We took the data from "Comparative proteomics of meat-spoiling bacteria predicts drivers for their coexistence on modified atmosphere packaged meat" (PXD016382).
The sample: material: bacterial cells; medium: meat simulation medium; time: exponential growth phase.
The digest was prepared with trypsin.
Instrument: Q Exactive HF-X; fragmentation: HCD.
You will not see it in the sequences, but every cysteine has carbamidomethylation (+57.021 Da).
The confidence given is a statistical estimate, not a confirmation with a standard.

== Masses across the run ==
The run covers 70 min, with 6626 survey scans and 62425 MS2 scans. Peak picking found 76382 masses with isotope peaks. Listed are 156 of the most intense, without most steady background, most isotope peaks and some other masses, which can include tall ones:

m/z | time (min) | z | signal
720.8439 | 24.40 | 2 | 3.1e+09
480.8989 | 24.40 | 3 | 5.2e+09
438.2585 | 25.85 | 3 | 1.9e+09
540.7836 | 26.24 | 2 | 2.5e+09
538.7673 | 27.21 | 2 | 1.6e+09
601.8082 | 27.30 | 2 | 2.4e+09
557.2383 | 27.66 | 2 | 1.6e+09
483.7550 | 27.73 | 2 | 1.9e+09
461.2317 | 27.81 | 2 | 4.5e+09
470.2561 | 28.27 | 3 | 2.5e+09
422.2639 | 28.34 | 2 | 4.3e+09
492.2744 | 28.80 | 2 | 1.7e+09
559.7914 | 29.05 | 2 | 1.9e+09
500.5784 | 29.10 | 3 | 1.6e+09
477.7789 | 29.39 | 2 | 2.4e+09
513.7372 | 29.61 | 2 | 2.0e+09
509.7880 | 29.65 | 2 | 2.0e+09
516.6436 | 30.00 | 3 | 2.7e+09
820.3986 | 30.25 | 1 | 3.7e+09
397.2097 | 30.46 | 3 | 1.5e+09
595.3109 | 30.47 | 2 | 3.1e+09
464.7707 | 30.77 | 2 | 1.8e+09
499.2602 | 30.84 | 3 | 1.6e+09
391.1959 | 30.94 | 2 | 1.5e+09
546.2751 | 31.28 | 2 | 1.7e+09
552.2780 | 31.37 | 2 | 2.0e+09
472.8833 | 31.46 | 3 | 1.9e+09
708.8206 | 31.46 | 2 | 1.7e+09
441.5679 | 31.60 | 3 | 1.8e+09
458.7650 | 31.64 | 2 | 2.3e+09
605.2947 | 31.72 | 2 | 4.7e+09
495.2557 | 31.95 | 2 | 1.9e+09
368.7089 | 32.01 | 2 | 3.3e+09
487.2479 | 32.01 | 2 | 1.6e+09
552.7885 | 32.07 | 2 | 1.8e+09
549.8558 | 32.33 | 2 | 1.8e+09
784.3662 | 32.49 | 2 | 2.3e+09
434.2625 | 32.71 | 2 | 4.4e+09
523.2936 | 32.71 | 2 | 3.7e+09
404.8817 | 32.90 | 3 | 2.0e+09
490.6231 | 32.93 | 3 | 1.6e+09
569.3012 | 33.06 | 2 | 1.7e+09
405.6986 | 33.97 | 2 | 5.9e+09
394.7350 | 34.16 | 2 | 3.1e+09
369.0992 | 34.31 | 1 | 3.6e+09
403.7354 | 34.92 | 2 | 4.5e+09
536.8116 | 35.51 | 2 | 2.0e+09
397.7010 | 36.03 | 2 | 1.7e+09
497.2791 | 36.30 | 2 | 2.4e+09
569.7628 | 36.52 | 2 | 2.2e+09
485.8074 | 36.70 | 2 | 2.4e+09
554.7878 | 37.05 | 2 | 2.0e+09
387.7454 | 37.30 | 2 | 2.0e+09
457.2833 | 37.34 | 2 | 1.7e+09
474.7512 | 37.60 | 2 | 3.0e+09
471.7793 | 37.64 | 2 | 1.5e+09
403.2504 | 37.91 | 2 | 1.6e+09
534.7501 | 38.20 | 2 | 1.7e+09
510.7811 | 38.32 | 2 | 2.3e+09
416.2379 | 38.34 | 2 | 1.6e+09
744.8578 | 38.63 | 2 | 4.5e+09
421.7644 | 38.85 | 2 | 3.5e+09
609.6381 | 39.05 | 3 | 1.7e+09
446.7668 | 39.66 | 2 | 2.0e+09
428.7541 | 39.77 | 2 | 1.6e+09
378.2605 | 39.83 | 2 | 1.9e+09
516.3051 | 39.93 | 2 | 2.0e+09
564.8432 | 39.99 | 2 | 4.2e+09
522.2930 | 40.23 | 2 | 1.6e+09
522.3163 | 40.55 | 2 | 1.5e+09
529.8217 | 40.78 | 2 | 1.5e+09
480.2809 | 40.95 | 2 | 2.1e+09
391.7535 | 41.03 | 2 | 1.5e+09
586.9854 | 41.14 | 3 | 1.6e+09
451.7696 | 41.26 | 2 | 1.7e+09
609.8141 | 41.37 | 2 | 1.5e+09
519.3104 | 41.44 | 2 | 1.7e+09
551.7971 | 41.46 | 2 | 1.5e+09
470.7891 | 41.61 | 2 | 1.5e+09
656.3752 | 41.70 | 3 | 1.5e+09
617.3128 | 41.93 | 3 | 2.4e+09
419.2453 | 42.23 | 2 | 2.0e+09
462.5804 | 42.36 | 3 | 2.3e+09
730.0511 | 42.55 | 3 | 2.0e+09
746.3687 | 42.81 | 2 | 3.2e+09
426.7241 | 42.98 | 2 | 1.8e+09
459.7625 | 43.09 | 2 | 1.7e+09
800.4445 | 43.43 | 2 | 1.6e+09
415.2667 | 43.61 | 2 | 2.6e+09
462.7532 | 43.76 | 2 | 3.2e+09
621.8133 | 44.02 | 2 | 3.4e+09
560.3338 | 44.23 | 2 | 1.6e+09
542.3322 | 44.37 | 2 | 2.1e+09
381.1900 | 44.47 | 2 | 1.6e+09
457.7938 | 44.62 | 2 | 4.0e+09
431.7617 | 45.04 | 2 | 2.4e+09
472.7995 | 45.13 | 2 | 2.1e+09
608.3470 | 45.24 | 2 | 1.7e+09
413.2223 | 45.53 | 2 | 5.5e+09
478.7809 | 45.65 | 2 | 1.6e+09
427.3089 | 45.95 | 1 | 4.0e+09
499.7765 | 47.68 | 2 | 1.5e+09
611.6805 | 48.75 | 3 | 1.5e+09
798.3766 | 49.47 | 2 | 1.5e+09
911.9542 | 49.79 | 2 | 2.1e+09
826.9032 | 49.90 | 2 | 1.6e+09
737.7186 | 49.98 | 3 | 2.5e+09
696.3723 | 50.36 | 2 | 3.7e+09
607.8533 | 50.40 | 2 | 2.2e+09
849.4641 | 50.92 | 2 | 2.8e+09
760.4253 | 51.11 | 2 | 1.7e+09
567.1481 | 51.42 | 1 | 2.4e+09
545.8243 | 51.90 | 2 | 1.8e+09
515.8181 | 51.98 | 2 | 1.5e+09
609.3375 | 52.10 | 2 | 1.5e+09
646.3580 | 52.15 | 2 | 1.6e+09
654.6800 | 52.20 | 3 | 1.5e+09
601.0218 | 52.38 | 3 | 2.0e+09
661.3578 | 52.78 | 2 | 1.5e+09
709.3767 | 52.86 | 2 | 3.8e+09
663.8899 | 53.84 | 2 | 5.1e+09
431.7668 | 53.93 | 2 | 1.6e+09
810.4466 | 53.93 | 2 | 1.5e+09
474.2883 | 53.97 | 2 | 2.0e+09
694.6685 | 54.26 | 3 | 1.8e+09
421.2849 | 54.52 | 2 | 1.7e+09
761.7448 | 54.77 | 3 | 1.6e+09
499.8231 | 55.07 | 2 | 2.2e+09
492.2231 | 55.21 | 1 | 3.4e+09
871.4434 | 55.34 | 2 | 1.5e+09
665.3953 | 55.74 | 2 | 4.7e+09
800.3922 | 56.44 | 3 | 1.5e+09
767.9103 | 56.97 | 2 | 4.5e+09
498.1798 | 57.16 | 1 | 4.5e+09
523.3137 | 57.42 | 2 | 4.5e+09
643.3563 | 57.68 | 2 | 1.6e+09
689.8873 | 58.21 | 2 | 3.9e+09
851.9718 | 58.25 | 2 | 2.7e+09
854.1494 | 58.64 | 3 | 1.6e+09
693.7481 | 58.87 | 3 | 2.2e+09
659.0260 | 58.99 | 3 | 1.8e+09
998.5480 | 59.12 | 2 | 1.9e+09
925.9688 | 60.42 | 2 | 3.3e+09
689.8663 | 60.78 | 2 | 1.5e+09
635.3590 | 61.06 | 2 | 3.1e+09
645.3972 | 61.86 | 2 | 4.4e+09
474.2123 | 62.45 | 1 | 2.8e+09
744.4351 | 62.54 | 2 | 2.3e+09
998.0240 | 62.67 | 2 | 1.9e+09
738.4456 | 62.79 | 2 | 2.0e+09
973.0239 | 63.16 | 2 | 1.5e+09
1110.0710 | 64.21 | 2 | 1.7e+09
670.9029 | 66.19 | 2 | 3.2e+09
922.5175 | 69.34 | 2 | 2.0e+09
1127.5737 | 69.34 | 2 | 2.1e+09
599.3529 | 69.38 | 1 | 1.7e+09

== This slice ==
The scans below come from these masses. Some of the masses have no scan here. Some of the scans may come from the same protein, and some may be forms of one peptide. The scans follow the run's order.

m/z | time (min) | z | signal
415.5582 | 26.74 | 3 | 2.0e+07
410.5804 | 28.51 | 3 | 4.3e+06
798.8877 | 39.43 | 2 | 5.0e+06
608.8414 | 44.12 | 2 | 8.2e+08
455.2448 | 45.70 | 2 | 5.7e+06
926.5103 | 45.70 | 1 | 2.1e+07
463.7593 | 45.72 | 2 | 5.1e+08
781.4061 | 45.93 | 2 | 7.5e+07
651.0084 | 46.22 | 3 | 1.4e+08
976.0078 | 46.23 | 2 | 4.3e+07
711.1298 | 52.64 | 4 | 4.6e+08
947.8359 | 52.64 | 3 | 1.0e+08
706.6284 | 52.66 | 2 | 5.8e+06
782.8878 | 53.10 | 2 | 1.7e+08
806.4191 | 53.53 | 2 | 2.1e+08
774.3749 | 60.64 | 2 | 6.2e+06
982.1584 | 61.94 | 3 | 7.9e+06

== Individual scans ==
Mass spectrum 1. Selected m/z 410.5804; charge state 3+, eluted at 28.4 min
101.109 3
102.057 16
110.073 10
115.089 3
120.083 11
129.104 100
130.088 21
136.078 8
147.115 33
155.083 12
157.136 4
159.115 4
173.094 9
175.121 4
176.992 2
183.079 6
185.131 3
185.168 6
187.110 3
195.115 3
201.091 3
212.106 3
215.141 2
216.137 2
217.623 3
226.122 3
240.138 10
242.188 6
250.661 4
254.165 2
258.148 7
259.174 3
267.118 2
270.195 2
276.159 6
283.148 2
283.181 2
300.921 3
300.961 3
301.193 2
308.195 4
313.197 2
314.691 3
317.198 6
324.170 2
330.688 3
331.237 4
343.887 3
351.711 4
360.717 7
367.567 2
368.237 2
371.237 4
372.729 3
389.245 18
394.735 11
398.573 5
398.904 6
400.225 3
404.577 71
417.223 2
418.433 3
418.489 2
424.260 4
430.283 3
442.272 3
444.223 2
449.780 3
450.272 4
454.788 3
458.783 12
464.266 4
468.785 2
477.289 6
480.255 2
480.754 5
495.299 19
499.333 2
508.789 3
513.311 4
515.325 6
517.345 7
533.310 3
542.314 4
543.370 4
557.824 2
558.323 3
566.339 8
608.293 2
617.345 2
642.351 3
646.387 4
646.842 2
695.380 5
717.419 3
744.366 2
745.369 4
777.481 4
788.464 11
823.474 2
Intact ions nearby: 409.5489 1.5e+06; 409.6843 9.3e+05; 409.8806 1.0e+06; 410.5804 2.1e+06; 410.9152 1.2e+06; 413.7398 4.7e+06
Peptide call: EALKAAEKLEK
Conf.: firm, 99%
From: Alpha-ketoacid dehydrogenase subunit beta (RAK27_16745, A0AAW9KDU2)
Peaks accounted for:
| m/z | ion |
|---|---|
| 129.104 | y1-H2O |
| 404.577 | precursor-H2O(3+) |
| 147.115 | y1 |
| 130.088 | y1-NH3 |
| 495.299 | b5-H2O |
| 389.245 | y3 |
| 102.057 | a1 |
| 458.783 | y8(2+) |
| 788.464 | y7 |
| 394.735 | y7(2+) |
| 173.094 | a2 |
| 566.339 | b6-H2O |
| 517.345 | y4 |
| 258.148 | y2-H2O |
| 242.188 | internal LK |
| 276.159 | y2 |
| 183.079 | b2-H2O |
| 515.325 | y9(2+) |
| 695.380 | b7-H2O |
| 542.314 | b10(2+) |
| 424.260 | b4-H2O |
| 450.272 | y8-NH3(2+) |
| 250.661 | y4-NH3(2+) |
| 371.237 | y3-H2O |
| 646.387 | y5 |
| 513.311 | b5 |
| 157.136 | internal AL-CO |
| 717.419 | y6 |
| 400.225 | internal KAAE |
| 449.780 | y8-H2O(2+) |
| 185.131 | internal AL |
| 343.887 | y9(3+) |
| 533.310 | b10-H2O(2+) |
| 314.691 | y5-H2O(2+) |
| 442.272 | b4 |
| 201.091 | b2 |
| 101.109 | Imm-K |
| 259.174 | y4(2+) |
| 468.785 | b9-H2O(2+) |
| 823.474 | b8-H2O |
| 499.333 | y4-H2O |
| 367.567 | y10(3+) |

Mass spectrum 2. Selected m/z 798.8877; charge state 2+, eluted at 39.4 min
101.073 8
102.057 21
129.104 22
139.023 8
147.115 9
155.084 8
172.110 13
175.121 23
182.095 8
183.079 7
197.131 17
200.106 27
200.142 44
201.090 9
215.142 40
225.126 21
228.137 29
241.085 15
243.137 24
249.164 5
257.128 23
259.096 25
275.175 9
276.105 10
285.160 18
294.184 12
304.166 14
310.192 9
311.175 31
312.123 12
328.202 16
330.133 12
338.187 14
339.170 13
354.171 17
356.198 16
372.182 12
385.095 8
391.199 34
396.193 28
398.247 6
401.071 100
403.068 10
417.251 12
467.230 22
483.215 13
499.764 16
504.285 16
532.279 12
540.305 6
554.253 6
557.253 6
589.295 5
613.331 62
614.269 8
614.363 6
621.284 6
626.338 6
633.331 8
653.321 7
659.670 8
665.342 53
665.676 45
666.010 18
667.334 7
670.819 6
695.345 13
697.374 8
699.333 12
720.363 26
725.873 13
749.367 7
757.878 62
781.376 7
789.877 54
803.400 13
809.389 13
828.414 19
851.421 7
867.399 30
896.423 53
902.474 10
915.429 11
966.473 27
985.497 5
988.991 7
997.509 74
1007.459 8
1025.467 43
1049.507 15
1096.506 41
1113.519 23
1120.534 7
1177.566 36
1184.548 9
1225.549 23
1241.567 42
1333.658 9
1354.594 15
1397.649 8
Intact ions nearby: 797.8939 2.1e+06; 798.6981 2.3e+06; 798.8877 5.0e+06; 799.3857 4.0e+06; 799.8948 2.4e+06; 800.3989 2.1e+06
Peptide call: QAGVGAM(ox)VM(ox)SEISER
Conf.: good, 90%
From: Alpha-ketoacid dehydrogenase subunit beta (RAK27_16745, A0AAW9KDU2)
Peaks accounted for:
| m/z | ion |
|---|---|
| 789.877 | precursor-H2O(2+) |
| 1241.567 | y11 |
| 1177.566 | y11-CH4SO |
| 391.199 | y3 |
| 867.399 | y7 |
| 228.137 | internal AGV |
| 396.193 | b5-NH3 |
| 200.106 | b2 |
| 966.473 | y8 |
| 720.363 | y6 |
| 175.121 | y1 |
| 257.128 | b3 |
| 467.230 | b6-NH3 |
| 102.057 | Imm-E |
| 285.160 | internal AGVG |
| 356.198 | b4 |
| 504.285 | y4 |
| 328.202 | a4 |
| 1049.507 | y9-CH4SO |
| 304.166 | y2 |
| 338.187 | b4-H2O |
| 172.110 | a2 |
| 339.170 | b4-NH3 |
| 803.400 | y7-CH4SO |
| 699.333 | y13(2+) |
| 276.105 | internal GAM(ox) |
| 902.474 | y8-CH4SO |
| 1184.548 | y10 |
| 1333.658 | y13-CH4SO |
| 101.073 | a1 |
| 633.331 | y5 |
| 1397.649 | y13 |
| 182.095 | b2-H2O |
| 614.269 | b7-NH3 |
| 667.334 | y13-CH4SO(2+) |
| 183.079 | b2-NH3 |
| 557.253 | y9(2+) |
| 670.819 | y12(2+) |
| 621.284 | y11(2+) |
Probably co-isolated: ELEEAESNYDLER (2+), giving b2 243.137, b3 372.182, y3 417.251, y4 532.279, y5 695.345, y6 809.389, y7 896.423, y8 1025.467, y9 1096.506, y10 1225.549, y11 1354.594

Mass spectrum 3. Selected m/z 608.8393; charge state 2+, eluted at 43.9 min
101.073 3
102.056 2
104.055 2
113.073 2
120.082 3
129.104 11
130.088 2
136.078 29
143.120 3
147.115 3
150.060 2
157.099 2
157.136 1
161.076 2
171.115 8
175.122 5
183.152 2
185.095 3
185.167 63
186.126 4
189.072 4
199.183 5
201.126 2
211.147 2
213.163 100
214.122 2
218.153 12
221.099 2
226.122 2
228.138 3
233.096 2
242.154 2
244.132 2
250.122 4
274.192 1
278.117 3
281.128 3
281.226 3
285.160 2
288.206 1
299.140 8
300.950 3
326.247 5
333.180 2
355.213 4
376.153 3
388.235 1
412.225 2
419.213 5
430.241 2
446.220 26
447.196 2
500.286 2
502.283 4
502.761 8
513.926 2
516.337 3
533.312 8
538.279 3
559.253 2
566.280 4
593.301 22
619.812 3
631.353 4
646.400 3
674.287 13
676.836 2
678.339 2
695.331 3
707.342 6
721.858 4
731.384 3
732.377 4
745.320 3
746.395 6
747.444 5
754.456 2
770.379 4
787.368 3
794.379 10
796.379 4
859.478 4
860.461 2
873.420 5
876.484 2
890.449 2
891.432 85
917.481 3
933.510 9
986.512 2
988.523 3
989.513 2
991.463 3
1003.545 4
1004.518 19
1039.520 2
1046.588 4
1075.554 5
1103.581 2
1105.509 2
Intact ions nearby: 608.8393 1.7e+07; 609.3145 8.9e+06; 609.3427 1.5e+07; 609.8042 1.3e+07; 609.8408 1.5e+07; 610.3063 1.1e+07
Peptide call: IVIPSNPYDAK
Conf.: firm, 99%
From: Alpha-ketoacid dehydrogenase subunit beta (RAK27_16745, A0AAW9KDU2)
Peaks accounted for:
| m/z | ion |
|---|---|
| 213.163 | b2 |
| 891.432 | y8 |
| 185.167 | a2 |
| 136.078 | Imm-Y |
| 446.220 | y8(2+) |
| 593.301 | y5 |
| 1004.518 | y9 |
| 674.287 | internal PSNPYD |
| 218.153 | y2 |
| 129.104 | y1-H2O |
| 794.379 | y7 |
| 299.140 | internal PSN |
| 502.761 | y9(2+) |
| 707.342 | y6 |
| 873.420 | y8-H2O |
| 326.247 | b3 |
| 185.095 | internal PS |
| 147.115 | y1 |
| 376.153 | internal PYD |
| 281.128 | internal PSN-H2O |
| 986.512 | y9-H2O |
| 211.147 | internal IP |
| 447.196 | internal PYDA |
| 333.180 | y3 |
| 201.126 | y2-NH3 |
| 130.088 | y1-NH3 |
| 157.099 | internal PS-CO |
| 412.225 | internal IPSN |
| 183.152 | internal IP-CO |
| 1103.581 | y10 |
Probably co-isolated: VALGETIGTTVR (2+), giving b2 171.115, y1 175.122, y2 274.192, y5 533.312, y6 646.400, y7 747.444, y8 876.484, y9 933.510

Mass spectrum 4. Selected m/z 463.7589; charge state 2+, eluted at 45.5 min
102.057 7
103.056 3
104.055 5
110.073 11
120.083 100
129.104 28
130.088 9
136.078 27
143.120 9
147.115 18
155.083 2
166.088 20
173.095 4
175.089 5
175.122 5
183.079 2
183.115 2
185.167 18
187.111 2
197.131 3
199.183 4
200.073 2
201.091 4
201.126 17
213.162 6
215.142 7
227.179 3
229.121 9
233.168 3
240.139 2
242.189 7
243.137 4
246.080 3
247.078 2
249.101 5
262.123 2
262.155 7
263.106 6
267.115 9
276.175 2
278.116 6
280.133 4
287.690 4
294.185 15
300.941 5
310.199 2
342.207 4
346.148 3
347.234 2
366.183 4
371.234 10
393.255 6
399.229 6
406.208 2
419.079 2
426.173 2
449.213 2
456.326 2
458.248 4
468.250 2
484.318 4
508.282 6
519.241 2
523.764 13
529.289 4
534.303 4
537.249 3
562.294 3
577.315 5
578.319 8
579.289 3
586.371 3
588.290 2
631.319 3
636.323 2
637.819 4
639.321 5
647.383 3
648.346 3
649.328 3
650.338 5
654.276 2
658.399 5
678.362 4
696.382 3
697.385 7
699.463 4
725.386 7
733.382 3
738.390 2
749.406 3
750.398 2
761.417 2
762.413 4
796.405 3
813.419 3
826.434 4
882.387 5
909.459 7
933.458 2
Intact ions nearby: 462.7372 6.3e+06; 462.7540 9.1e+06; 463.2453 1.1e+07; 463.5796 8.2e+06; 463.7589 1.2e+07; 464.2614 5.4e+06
Peptide call: IKEIYNF
Conf.: firm, 99%
From: Alpha-ketoacid dehydrogenase subunit beta (RAK27_16745, A0AAW9KDU2)
Peaks accounted for:
| m/z | ion |
|---|---|
| 120.083 | Imm-F |
| 136.078 | Imm-Y |
| 166.088 | y1 |
| 371.234 | b3 |
| 242.189 | b2 |
| 102.057 | Imm-E |
| 263.106 | y2-NH3 |
| 280.133 | y2 |
| 484.318 | b4 |
| 813.419 | y6 |
| 796.405 | y6-NH3 |
| 647.383 | b5 |
| 456.326 | a4 |
| 426.173 | y3-NH3 |
| 262.123 | y2-H2O |
Probably co-isolated: IVEHGNVMDVFK (3+), giving y1 147.115, b2 213.162, y2 294.185, b3 342.207, y3 393.255, y4 508.282, y5 639.321, b6 650.338, y6 738.390, b7 749.406, y8 909.459

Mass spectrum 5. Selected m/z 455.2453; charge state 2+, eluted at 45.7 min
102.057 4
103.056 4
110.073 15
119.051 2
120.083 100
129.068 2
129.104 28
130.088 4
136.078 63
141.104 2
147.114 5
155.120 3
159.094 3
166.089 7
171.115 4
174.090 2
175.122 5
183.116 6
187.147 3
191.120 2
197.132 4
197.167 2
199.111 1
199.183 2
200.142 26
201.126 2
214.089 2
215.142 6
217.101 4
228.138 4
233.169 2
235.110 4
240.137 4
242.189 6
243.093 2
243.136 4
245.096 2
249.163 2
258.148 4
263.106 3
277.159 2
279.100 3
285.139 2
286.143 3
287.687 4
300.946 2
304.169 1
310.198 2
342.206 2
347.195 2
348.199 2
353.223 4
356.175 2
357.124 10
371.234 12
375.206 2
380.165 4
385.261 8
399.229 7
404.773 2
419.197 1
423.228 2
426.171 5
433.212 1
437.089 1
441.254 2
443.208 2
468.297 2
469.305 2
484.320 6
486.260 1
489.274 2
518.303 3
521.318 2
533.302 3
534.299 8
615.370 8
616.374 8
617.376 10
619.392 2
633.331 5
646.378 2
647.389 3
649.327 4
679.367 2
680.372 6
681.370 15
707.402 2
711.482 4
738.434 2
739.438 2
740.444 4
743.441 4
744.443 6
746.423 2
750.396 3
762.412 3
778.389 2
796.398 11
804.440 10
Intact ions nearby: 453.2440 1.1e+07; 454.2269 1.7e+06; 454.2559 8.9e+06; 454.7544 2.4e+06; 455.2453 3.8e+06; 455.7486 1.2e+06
Relative to scan 4, the neutral mass is about 17.03 Da lighter. Shared peaks include that scan's b2, b3, b4, b5 and y1. Moved by the same mass: that scan's y2 to 263.106, y6 to 796.398.
Peptide call: IKEIYN(-nh3)F
Conf.: fair, 75%
From: Alpha-ketoacid dehydrogenase subunit beta (RAK27_16745, A0AAW9KDU2), if the peptide is right
Peaks accounted for:
| m/z | ion |
|---|---|
| 120.083 | Imm-F |
| 136.078 | Imm-Y |
| 371.234 | b3 |
| 796.398 | y6 |
| 534.299 | internal KEIY |
| 166.089 | y1 |
| 242.189 | b2 |
| 484.320 | b4 |
| 426.171 | y3 |
| 102.057 | Imm-E |
| 353.223 | b3-H2O |
| 263.106 | y2 |
| 647.389 | b5 |
| 245.096 | y2-H2O |
| 778.389 | y6-H2O |
| 619.392 | a5 |

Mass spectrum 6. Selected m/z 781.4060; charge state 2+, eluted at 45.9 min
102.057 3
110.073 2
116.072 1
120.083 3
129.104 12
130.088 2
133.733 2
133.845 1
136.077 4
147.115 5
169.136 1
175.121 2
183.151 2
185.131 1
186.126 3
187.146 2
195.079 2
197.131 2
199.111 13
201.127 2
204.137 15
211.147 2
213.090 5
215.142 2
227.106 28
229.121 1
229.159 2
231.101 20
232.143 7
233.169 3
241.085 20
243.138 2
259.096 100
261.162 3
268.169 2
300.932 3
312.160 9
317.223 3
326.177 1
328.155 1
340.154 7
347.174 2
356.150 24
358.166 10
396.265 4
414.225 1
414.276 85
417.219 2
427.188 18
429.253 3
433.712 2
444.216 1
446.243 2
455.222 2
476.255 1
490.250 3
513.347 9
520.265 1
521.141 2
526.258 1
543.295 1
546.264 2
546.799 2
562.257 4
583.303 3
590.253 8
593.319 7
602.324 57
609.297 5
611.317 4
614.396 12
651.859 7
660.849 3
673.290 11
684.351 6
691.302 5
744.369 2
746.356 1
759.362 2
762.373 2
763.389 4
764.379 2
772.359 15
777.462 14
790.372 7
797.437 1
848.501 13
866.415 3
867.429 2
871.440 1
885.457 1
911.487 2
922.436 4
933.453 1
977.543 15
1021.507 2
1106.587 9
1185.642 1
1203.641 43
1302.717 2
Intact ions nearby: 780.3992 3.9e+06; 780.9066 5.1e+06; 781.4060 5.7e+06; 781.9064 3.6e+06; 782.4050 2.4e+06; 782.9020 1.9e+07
Peptide call: EEVPEEAYTVPLGK via the M+1 peak
Conf.: firm, 99%
From: Alpha-ketoacid dehydrogenase subunit beta (RAK27_16745, A0AAW9KDU2)
Peaks accounted for:
| m/z | ion |
|---|---|
| 259.096 | b2 |
| 414.276 | y4 |
| 602.324 | y11(2+) |
| 1203.641 | y11 |
| 227.106 | internal PE |
| 356.150 | internal PEE |
| 241.085 | b2-H2O |
| 231.101 | a2 |
| 427.188 | internal PEEA |
| 977.543 | y9 |
| 204.137 | y2 |
| 777.462 | y7 |
| 199.111 | internal PE-CO |
| 848.501 | y8 |
| 614.396 | y6 |
| 129.104 | y1-H2O |
| 358.166 | b3 |
| 1106.587 | y10 |
| 513.347 | y5 |
| 590.253 | internal PEEAY |
| 340.154 | b3-H2O |
| 593.319 | y11-H2O(2+) |
| 651.859 | y12(2+) |
| 691.302 | internal PEEAYT |
| 147.115 | y1 |
| 136.077 | Imm-Y |
| 396.265 | y4-H2O |
| 317.223 | y3 |
| 186.126 | y2-H2O |
| 102.057 | a1 |
| 1302.717 | y12 |
| 268.169 | internal PLG |
| 201.127 | internal TV |
| 455.222 | b4 |
| 130.088 | y1-NH3 |
| 197.131 | internal VP |
| 183.151 | internal PL-CO |
| 211.147 | internal PL |
| 229.121 | internal EV |
| 326.177 | internal EVP |
| 169.136 | internal VP-CO |

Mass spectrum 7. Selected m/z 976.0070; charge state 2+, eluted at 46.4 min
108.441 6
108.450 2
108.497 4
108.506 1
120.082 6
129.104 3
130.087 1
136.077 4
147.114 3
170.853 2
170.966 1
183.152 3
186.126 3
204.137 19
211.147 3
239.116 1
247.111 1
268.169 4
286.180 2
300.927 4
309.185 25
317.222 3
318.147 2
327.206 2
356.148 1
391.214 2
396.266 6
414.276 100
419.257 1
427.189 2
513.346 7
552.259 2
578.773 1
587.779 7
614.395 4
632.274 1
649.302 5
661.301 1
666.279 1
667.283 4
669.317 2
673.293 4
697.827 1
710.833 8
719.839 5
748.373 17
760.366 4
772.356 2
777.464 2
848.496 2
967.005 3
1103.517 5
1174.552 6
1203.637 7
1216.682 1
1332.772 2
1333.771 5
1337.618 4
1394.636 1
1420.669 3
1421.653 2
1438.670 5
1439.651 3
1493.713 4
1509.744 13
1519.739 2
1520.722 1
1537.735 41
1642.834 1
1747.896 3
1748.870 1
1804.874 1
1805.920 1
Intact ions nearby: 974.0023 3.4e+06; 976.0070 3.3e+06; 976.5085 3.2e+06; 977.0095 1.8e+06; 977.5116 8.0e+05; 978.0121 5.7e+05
Peptide call: SFREEVPEEAYTVPLGK
Conf.: firm, 99%
From: Alpha-ketoacid dehydrogenase subunit beta (RAK27_16745, A0AAW9KDU2)
Peaks accounted for:
| m/z | ion |
|---|---|
| 414.276 | y4 |
| 1537.735 | b13 |
| 204.137 | y2 |
| 748.373 | b6 |
| 1509.744 | a13 |
| 710.833 | b12-H2O(2+) |
| 587.779 | b10(2+) |
| 1203.637 | y11 |
| 513.346 | y5 |
| 1174.552 | b10 |
| 396.266 | y4-H2O |
| 120.082 | Imm-F |
| 649.302 | b5 |
| 1438.670 | b12 |
| 1103.517 | b9 |
| 719.839 | b12(2+) |
| 614.395 | y6 |
| 136.077 | Imm-Y |
| 1337.618 | b11 |
| 268.169 | internal PLG |
| 760.366 | b13-H2O(2+) |
| 129.104 | y1-H2O |
| 967.005 | precursor-H2O(2+) |
| 211.147 | internal PL |
| 183.152 | internal PL-CO |
| 186.126 | y2-H2O |
| 147.114 | y1 |
| 317.222 | y3 |
| 669.317 | b11(2+) |
| 848.496 | y8 |
| 777.464 | y7 |
| 391.214 | b3 |
| 1519.739 | b13-H2O |
| 552.259 | b9(2+) |
| 427.189 | internal PEEA |
| 356.148 | internal PEE |
| 130.087 | y1-NH3 |
| 1520.722 | b13-NH3 |
| 578.773 | b10-H2O(2+) |
| 632.274 | b5-NH3 |

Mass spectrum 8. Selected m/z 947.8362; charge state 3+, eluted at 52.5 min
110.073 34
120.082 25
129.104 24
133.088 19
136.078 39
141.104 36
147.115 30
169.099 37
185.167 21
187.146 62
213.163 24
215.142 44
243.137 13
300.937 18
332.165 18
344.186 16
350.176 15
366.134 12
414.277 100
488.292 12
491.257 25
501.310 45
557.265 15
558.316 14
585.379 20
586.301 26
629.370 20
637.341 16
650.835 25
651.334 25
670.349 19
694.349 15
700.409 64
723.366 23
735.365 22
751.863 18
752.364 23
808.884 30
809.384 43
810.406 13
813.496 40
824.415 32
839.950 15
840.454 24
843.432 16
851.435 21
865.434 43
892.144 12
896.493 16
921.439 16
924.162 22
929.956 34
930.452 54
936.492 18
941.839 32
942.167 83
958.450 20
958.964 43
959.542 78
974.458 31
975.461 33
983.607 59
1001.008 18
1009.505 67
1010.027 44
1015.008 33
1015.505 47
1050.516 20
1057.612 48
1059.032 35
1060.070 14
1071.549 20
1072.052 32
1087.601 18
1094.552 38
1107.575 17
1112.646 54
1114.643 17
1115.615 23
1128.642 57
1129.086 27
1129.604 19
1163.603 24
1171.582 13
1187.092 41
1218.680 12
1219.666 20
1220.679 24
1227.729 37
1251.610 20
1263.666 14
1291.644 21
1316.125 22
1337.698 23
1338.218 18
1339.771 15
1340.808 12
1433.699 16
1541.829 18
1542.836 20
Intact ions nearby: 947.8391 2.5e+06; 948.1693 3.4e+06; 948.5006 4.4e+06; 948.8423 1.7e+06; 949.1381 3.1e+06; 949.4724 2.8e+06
Peptide call: APFGGGVHTPELHSDNLEGLIAQSPGIK
Conf.: firm, 99%
From: Alpha-ketoacid dehydrogenase subunit beta (RAK27_16745, A0AAW9KDU2)
Peaks accounted for:
| m/z | ion |
|---|---|
| 414.277 | y4 |
| 942.167 | precursor-NH3(3+) |
| 700.409 | y7 |
| 983.607 | y10 |
| 930.452 | b18(2+) 13C |
| 1112.646 | y11 |
| 1015.505 | b20(2+) 13C |
| 501.310 | y5 |
| 865.434 | b17(2+) |
| 809.384 | b16(2+) 13C |
| 813.496 | y8 |
| 169.099 | b2 |
| 141.104 | a2 |
| 929.956 | b18(2+) |
| 110.073 | Imm-H |
| 1015.008 | b20(2+) |
| 1072.052 | b21(2+) 13C |
| 824.415 | b9 |
| 941.839 | precursor-H2O(3+) |
| 808.884 | b16(2+) |
| 147.115 | y1 |
| 586.301 | b7 |
| 120.082 | Imm-F |
| 651.334 | b13(2+) 13C |
| 650.835 | b13(2+) |
| 129.104 | y1-H2O |
| 840.454 | y16(2+) 13C |
| 1163.603 | b12 |
| 723.366 | b8 |
| 752.364 | b15(2+) 13C |
| 924.162 | y27(3+) |
| 1291.644 | b26(2+) |
| 958.450 | b19(2+) |
| 1071.549 | b21(2+) |
| 629.370 | y6 |
| 1542.836 | y15 13C |
| 1050.516 | b11 |
| 751.863 | b15(2+) |
| 1541.829 | y15 |
| 896.493 | y17(2+) |
| 921.439 | b18-NH3(2+) |
| 1339.771 | y13 |
| 839.950 | y16(2+) |
| 694.349 | b14(2+) |
| 1263.666 | y25(2+) |
| 1060.070 | y20(2+) |

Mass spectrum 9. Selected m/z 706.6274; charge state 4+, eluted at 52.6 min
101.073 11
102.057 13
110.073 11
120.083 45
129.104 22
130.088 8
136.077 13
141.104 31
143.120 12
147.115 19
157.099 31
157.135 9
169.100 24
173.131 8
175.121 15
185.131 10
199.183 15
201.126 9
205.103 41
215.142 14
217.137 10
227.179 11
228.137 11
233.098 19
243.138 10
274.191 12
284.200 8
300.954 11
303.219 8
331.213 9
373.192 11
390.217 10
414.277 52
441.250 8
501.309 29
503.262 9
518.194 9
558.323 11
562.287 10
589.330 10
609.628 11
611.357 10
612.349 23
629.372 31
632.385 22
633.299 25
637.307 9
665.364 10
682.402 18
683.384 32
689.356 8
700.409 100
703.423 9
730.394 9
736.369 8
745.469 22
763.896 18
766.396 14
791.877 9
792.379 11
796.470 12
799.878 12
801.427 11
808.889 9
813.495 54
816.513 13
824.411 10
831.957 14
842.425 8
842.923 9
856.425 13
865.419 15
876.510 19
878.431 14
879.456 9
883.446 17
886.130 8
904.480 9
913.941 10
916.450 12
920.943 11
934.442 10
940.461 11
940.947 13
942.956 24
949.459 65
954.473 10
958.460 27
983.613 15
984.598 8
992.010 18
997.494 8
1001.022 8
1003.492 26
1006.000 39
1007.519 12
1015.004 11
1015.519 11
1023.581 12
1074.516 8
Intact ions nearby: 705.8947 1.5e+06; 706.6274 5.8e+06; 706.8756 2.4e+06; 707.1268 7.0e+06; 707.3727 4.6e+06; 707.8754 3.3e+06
Peptide call: APFGGGVHTPELHSD(-h2o)NLEGLIAQSPGIK
Conf.: speculative, 15%
Also possible: APFGGGVHTPELHS(-h2o)DNLEGLIAQSPGIK, speculative, 10%; APFGGGVHTPE(-h2o)LHSDNLEGLIAQSPGIK, speculative, 5%
From: Alpha-ketoacid dehydrogenase subunit beta (RAK27_16745, A0AAW9KDU2), if the peptide is right
Fragments explained for the first candidate:
| m/z | ion |
|---|---|
| 700.409 | y7 |
| 949.459 | b19(2+) |
| 813.495 | y8 |
| 414.277 | y4 |
| 120.083 | Imm-F |
| 1006.000 | b20(2+) |
| 683.384 | y7-NH3 |
| 157.099 | internal GV |
| 629.372 | y6 |
| 141.104 | a2 |
| 501.309 | y5 |
| 169.100 | b2 |
| 612.349 | y6-NH3 |
| 129.104 | y1-H2O |
| 147.115 | y1 |
| 682.402 | y7-H2O |
| 199.183 | internal LI-CO |
| 215.142 | internal EL-CO |
| 856.425 | b17(2+) |
| 102.057 | Imm-E |
| 940.947 | b19-NH3(2+) |
| 796.470 | y8-NH3 |
| 799.878 | b16(2+) |
| 110.073 | Imm-H |
| 940.461 | b19-H2O(2+) |
| 227.179 | internal LI |
| 101.073 | Imm-Q |
| 373.192 | b4 |
| 920.943 | b18(2+) |
| 228.137 | internal NL |
| 824.411 | b9 |
| 611.357 | y6-H2O |
| 185.131 | internal IA |
| 243.138 | internal EL |
| 157.135 | internal IA-CO |
| 997.494 | b20-NH3(2+) |
| 284.200 | internal GLI |
| 130.088 | y1-NH3 |

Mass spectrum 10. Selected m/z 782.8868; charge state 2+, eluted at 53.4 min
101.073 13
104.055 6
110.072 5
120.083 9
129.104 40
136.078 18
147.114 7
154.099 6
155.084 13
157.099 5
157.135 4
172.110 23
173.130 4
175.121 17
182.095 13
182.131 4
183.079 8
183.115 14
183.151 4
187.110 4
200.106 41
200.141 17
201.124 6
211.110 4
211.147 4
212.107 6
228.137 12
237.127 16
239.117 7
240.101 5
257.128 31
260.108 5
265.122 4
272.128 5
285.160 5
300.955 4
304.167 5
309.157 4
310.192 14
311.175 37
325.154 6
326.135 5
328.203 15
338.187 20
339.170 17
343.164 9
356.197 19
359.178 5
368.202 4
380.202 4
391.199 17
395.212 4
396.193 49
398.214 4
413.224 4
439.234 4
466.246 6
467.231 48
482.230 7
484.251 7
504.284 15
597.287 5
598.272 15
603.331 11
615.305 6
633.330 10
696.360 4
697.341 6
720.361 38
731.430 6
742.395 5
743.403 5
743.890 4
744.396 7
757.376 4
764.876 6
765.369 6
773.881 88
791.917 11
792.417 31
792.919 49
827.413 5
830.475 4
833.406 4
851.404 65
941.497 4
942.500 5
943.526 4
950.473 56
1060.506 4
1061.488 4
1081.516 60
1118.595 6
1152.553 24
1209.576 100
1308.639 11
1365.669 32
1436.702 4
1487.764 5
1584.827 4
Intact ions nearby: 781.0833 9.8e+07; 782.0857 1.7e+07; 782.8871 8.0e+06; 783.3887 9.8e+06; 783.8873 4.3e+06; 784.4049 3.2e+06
Compared with scan 2, this peptide measures about 32.00 Da lighter. Recurring here: scan 2's b3, b4, y1, y2, y3, y4, y5 and y6. Shifted by that mass: scan 2's y10 to 1152.553, y11 to 1209.576, y13 to 1365.669.
Peptide call: QAGVGAMVMSEISER
Conf.: firm, 99%
From: Alpha-ketoacid dehydrogenase subunit beta (RAK27_16745, A0AAW9KDU2)
Peaks accounted for:
| m/z | ion |
|---|---|
| 1209.576 | y11 |
| 773.881 | precursor-H2O(2+) |
| 851.404 | y7 |
| 1081.516 | y9 |
| 950.473 | y8 |
| 396.193 | b5-NH3 |
| 467.231 | b6-NH3 |
| 200.106 | b2 |
| 129.104 | internal GV-CO |
| 720.361 | y6 |
| 1365.669 | y13 |
| 257.128 | b3 |
| 1152.553 | y10 |
| 172.110 | a2 |
| 338.187 | b4-H2O |
| 356.197 | b4 |
| 391.199 | y3 |
| 339.170 | b4-NH3 |
| 175.121 | y1 |
| 328.203 | a4 |
| 504.284 | y4 |
| 598.272 | b7-NH3 |
| 183.115 | internal IS-H2O |
| 101.073 | a1 |
| 182.095 | b2-H2O |
| 228.137 | internal AGV |
| 1308.639 | y12 |
| 633.330 | y5 |
| 183.079 | b2-NH3 |
| 239.117 | b3-H2O |
| 104.055 | Imm-M |
| 201.124 | internal IS |
| 697.341 | b8-NH3 |
| 466.246 | b6-H2O |
| 615.305 | b7 |
| 304.167 | y2 |
| 240.101 | b3-NH3 |
| 359.178 | internal VGAM |
| 285.160 | internal AGVG |
| 260.108 | internal GAM |
| 597.287 | b7-H2O |
| 157.099 | internal GV |
| 1061.488 | b11 |
| 413.224 | b5 |
| 173.130 | internal IS-CO |
| 696.360 | b8-H2O |
| 395.212 | b5-H2O |
| 1436.702 | y14 |

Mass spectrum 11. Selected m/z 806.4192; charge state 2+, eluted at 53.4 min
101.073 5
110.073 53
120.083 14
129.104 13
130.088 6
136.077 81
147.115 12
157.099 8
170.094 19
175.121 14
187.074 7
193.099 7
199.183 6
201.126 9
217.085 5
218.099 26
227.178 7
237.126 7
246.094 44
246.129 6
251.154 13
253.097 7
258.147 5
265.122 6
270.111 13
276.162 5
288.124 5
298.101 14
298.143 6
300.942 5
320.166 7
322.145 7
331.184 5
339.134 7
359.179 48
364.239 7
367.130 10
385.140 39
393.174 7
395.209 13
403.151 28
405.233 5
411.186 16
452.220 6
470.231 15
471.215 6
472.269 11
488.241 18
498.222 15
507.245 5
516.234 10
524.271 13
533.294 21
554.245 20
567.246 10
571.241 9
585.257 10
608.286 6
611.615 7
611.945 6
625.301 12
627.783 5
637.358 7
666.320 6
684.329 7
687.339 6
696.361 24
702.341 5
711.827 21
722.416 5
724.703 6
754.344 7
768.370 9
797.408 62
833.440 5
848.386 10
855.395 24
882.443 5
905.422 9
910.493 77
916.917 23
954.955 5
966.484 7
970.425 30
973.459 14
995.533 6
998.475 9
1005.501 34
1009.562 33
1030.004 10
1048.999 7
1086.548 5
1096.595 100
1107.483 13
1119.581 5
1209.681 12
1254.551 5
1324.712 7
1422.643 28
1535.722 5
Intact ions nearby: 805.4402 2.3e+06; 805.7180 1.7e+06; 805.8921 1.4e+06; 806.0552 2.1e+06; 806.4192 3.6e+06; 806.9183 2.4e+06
Peptide call: EGTDISVITYGAMVR
Conf.: firm, 99%
From: Alpha-ketoacid dehydrogenase subunit beta (RAK27_16745, A0AAW9KDU2)
Peaks accounted for:
| m/z | ion |
|---|---|
| 1096.595 | y10 |
| 136.077 | Imm-Y |
| 910.493 | y8 |
| 797.408 | y7 |
| 359.179 | internal GAMV |
| 385.140 | b4-H2O |
| 1009.562 | y9 |
| 403.151 | b4 |
| 696.361 | y6 |
| 533.294 | y5 |
| 488.241 | a5 |
| 498.222 | b5-H2O |
| 175.121 | y1 |
| 270.111 | b3-H2O |
| 1209.681 | y11 |
| 516.234 | b5 |
| 585.257 | b6-H2O |
| 1324.712 | y12 |
| 684.329 | b7-H2O |
| 322.145 | internal TYG |
| 187.074 | b2 |
| 702.341 | b7 |
| 405.233 | y3 |
| 288.124 | b3 |

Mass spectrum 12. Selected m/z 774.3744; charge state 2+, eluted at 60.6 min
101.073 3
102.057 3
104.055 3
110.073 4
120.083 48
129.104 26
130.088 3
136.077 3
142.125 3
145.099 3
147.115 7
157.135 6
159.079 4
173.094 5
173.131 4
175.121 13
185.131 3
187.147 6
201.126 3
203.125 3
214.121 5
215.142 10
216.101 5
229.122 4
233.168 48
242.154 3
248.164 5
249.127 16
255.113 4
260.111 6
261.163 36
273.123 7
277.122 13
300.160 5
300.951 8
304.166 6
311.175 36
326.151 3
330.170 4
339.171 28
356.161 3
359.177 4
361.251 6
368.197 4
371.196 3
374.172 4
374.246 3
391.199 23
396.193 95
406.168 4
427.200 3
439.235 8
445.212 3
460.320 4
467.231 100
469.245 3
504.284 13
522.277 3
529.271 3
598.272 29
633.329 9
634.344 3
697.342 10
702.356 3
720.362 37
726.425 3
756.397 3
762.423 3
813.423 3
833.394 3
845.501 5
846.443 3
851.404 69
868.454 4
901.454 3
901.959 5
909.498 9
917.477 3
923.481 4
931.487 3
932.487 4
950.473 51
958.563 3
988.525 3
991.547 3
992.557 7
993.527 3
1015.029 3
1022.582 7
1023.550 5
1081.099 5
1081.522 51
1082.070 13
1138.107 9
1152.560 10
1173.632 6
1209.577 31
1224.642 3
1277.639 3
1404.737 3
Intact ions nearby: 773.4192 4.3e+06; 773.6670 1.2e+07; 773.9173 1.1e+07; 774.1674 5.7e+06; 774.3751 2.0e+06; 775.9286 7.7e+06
Compared with scan 10, the neutral mass is about 17.02 Da lighter. Recurring here: scan 10's y4, y5, y6, y7, y8, y9, y10 and y11. Moved by the same mass: that scan's b4 to 339.171, b5 to 396.193, b7 to 598.272.
Peptide call: (pyro)-QAGVGAMVMSEISER
Conf.: firm, 99%
From: Alpha-ketoacid dehydrogenase subunit beta (RAK27_16745, A0AAW9KDU2)
Peaks accounted for:
| m/z | ion |
|---|---|
| 467.231 | b6 |
| 396.193 | b5 |
| 851.404 | y7 |
| 950.473 | y8 |
| 1081.522 | y9 |
| 720.362 | y6 |
| 311.175 | a4 |
| 1209.577 | y11 |
| 598.272 | b7 |
| 339.171 | b4 |
| 391.199 | y3 |
| 175.121 | y1 |
| 504.284 | y4 |
| 1152.560 | y10 |
| 697.342 | b8 |
| 633.329 | y5 |
| 439.235 | a6 |
| 304.166 | y2 |
| 260.111 | internal GAM |
| 214.121 | internal GVG |
| 374.172 | y3-NH3 |
| 359.177 | internal VGAM |
| 330.170 | internal SEI |
| 173.131 | internal IS-CO |
| 368.197 | a5 |
| 201.126 | internal IS |
| 833.394 | y7-H2O |
| 104.055 | Imm-M |
| 102.057 | Imm-E |
| 101.073 | Imm-Q |
| 702.356 | y6-H2O |

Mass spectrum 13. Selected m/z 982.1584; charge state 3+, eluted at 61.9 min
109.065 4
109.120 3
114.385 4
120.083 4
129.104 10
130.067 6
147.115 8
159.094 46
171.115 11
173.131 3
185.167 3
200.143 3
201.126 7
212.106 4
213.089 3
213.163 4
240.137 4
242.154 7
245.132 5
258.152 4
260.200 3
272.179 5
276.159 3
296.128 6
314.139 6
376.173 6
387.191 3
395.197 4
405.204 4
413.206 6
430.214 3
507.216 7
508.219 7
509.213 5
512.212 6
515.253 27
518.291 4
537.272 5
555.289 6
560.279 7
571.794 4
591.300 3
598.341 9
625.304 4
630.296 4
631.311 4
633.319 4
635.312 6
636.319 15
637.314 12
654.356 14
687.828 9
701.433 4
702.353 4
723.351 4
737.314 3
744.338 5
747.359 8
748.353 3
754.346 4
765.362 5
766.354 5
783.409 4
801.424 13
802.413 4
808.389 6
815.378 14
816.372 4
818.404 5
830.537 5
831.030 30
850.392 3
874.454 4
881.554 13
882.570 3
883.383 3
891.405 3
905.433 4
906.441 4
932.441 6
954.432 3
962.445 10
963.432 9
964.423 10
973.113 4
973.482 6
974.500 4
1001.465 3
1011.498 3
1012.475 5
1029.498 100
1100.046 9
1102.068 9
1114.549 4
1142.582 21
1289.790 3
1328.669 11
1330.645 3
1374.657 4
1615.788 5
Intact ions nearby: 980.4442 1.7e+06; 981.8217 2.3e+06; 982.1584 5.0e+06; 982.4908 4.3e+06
Peptide call: VAAPDTVFPFGQAENAWLPNANDIEEK via the M+1 peak
Conf.: firm, 98%
From: Alpha-ketoacid dehydrogenase subunit beta (RAK27_16745, A0AAW9KDU2)
Peaks accounted for:
| m/z | ion |
|---|---|
| 1029.498 | y9 |
| 159.094 | Imm-W |
| 515.253 | y9(2+) |
| 1142.582 | y10 |
| 654.356 | b7 |
| 801.424 | b8 |
| 171.115 | b2 |
| 1328.669 | y11 |
| 129.104 | y1-H2O |
| 147.115 | y1 |
| 747.359 | y6 |
| 560.279 | internal PDTVF |
| 201.126 | internal TV |
| 242.154 | b3 |
| 314.139 | internal PDT |
| 296.128 | internal PDT-H2O |
| 555.289 | b6 |
| 932.441 | y8 |
| 413.206 | internal PDTV |
| 1615.788 | b16 |
| 818.404 | y7 |
| 537.272 | b6-H2O |
| 1012.475 | y9-NH3 |
| 245.132 | internal FP |
| 518.291 | y4 |
| 783.409 | b8-H2O |
| 630.296 | internal PFGQAE |
| 120.083 | Imm-F |
| 405.204 | y3 |
| 212.106 | internal PN |
| 633.319 | y5 |
| 240.137 | internal AAP |
| 571.794 | y10(2+) |
| 625.304 | internal PNANDI |
| 258.152 | y2-H2O |
| 213.089 | internal PD |
| 387.191 | y3-H2O |
| 276.159 | y2 |
| 430.214 | internal PFGQ |
| 173.131 | internal TV-CO |
| 1011.498 | y9-H2O |

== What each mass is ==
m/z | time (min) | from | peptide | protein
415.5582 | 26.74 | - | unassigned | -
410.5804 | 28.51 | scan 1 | EALKAAEKLEK | Alpha-ketoacid dehydrogenase subunit beta (A0AAW9KDU2)
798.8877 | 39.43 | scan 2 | QAGVGAM(ox)VM(ox)SEISER | Alpha-ketoacid dehydrogenase subunit beta (A0AAW9KDU2)
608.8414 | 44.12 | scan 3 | IVIPSNPYDAK | Alpha-ketoacid dehydrogenase subunit beta (A0AAW9KDU2)
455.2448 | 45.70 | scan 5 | IKEIYN(-nh3)F (uncertain) | Alpha-ketoacid dehydrogenase subunit beta (A0AAW9KDU2), if the peptide is right
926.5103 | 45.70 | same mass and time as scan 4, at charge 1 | IKEIYNF | Alpha-ketoacid dehydrogenase subunit beta (A0AAW9KDU2)
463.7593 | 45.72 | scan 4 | IKEIYNF | Alpha-ketoacid dehydrogenase subunit beta (A0AAW9KDU2)
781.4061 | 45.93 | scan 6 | EEVPEEAYTVPLGK via the M+1 peak | Alpha-ketoacid dehydrogenase subunit beta (A0AAW9KDU2)
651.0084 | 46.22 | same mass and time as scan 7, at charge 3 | SFREEVPEEAYTVPLGK | Alpha-ketoacid dehydrogenase subunit beta (A0AAW9KDU2)
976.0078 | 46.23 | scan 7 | SFREEVPEEAYTVPLGK | Alpha-ketoacid dehydrogenase subunit beta (A0AAW9KDU2)
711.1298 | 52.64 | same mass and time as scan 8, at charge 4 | APFGGGVHTPELHSDNLEGLIAQSPGIK | Alpha-ketoacid dehydrogenase subunit beta (A0AAW9KDU2)
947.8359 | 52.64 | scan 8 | APFGGGVHTPELHSDNLEGLIAQSPGIK | Alpha-ketoacid dehydrogenase subunit beta (A0AAW9KDU2)
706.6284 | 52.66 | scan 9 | APFGGGVHTPELHSD(-h2o)NLEGLIAQSPGIK (only a guess) | Alpha-ketoacid dehydrogenase subunit beta (A0AAW9KDU2), if the peptide is right
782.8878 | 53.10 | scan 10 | QAGVGAMVMSEISER | Alpha-ketoacid dehydrogenase subunit beta (A0AAW9KDU2)
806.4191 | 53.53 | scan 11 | EGTDISVITYGAMVR | Alpha-ketoacid dehydrogenase subunit beta (A0AAW9KDU2)
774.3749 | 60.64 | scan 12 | (pyro)-QAGVGAMVMSEISER | Alpha-ketoacid dehydrogenase subunit beta (A0AAW9KDU2)
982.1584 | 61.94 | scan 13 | VAAPDTVFPFGQAENAWLPNANDIEEK via the M+1 peak | Alpha-ketoacid dehydrogenase subunit beta (A0AAW9KDU2)

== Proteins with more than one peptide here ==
- Scans 1, 2, 3, 4, 6, 7, 8, 10, 11, 12 and 13: 9 peptides of Alpha-ketoacid dehydrogenase subunit beta (RAK27_16745, A0AAW9KDU2). These scans cover residues 117-155, 179-195, 201-226, 266-280 and 292-325 of its 325 residues. Scans 5 and 9 may belong here too.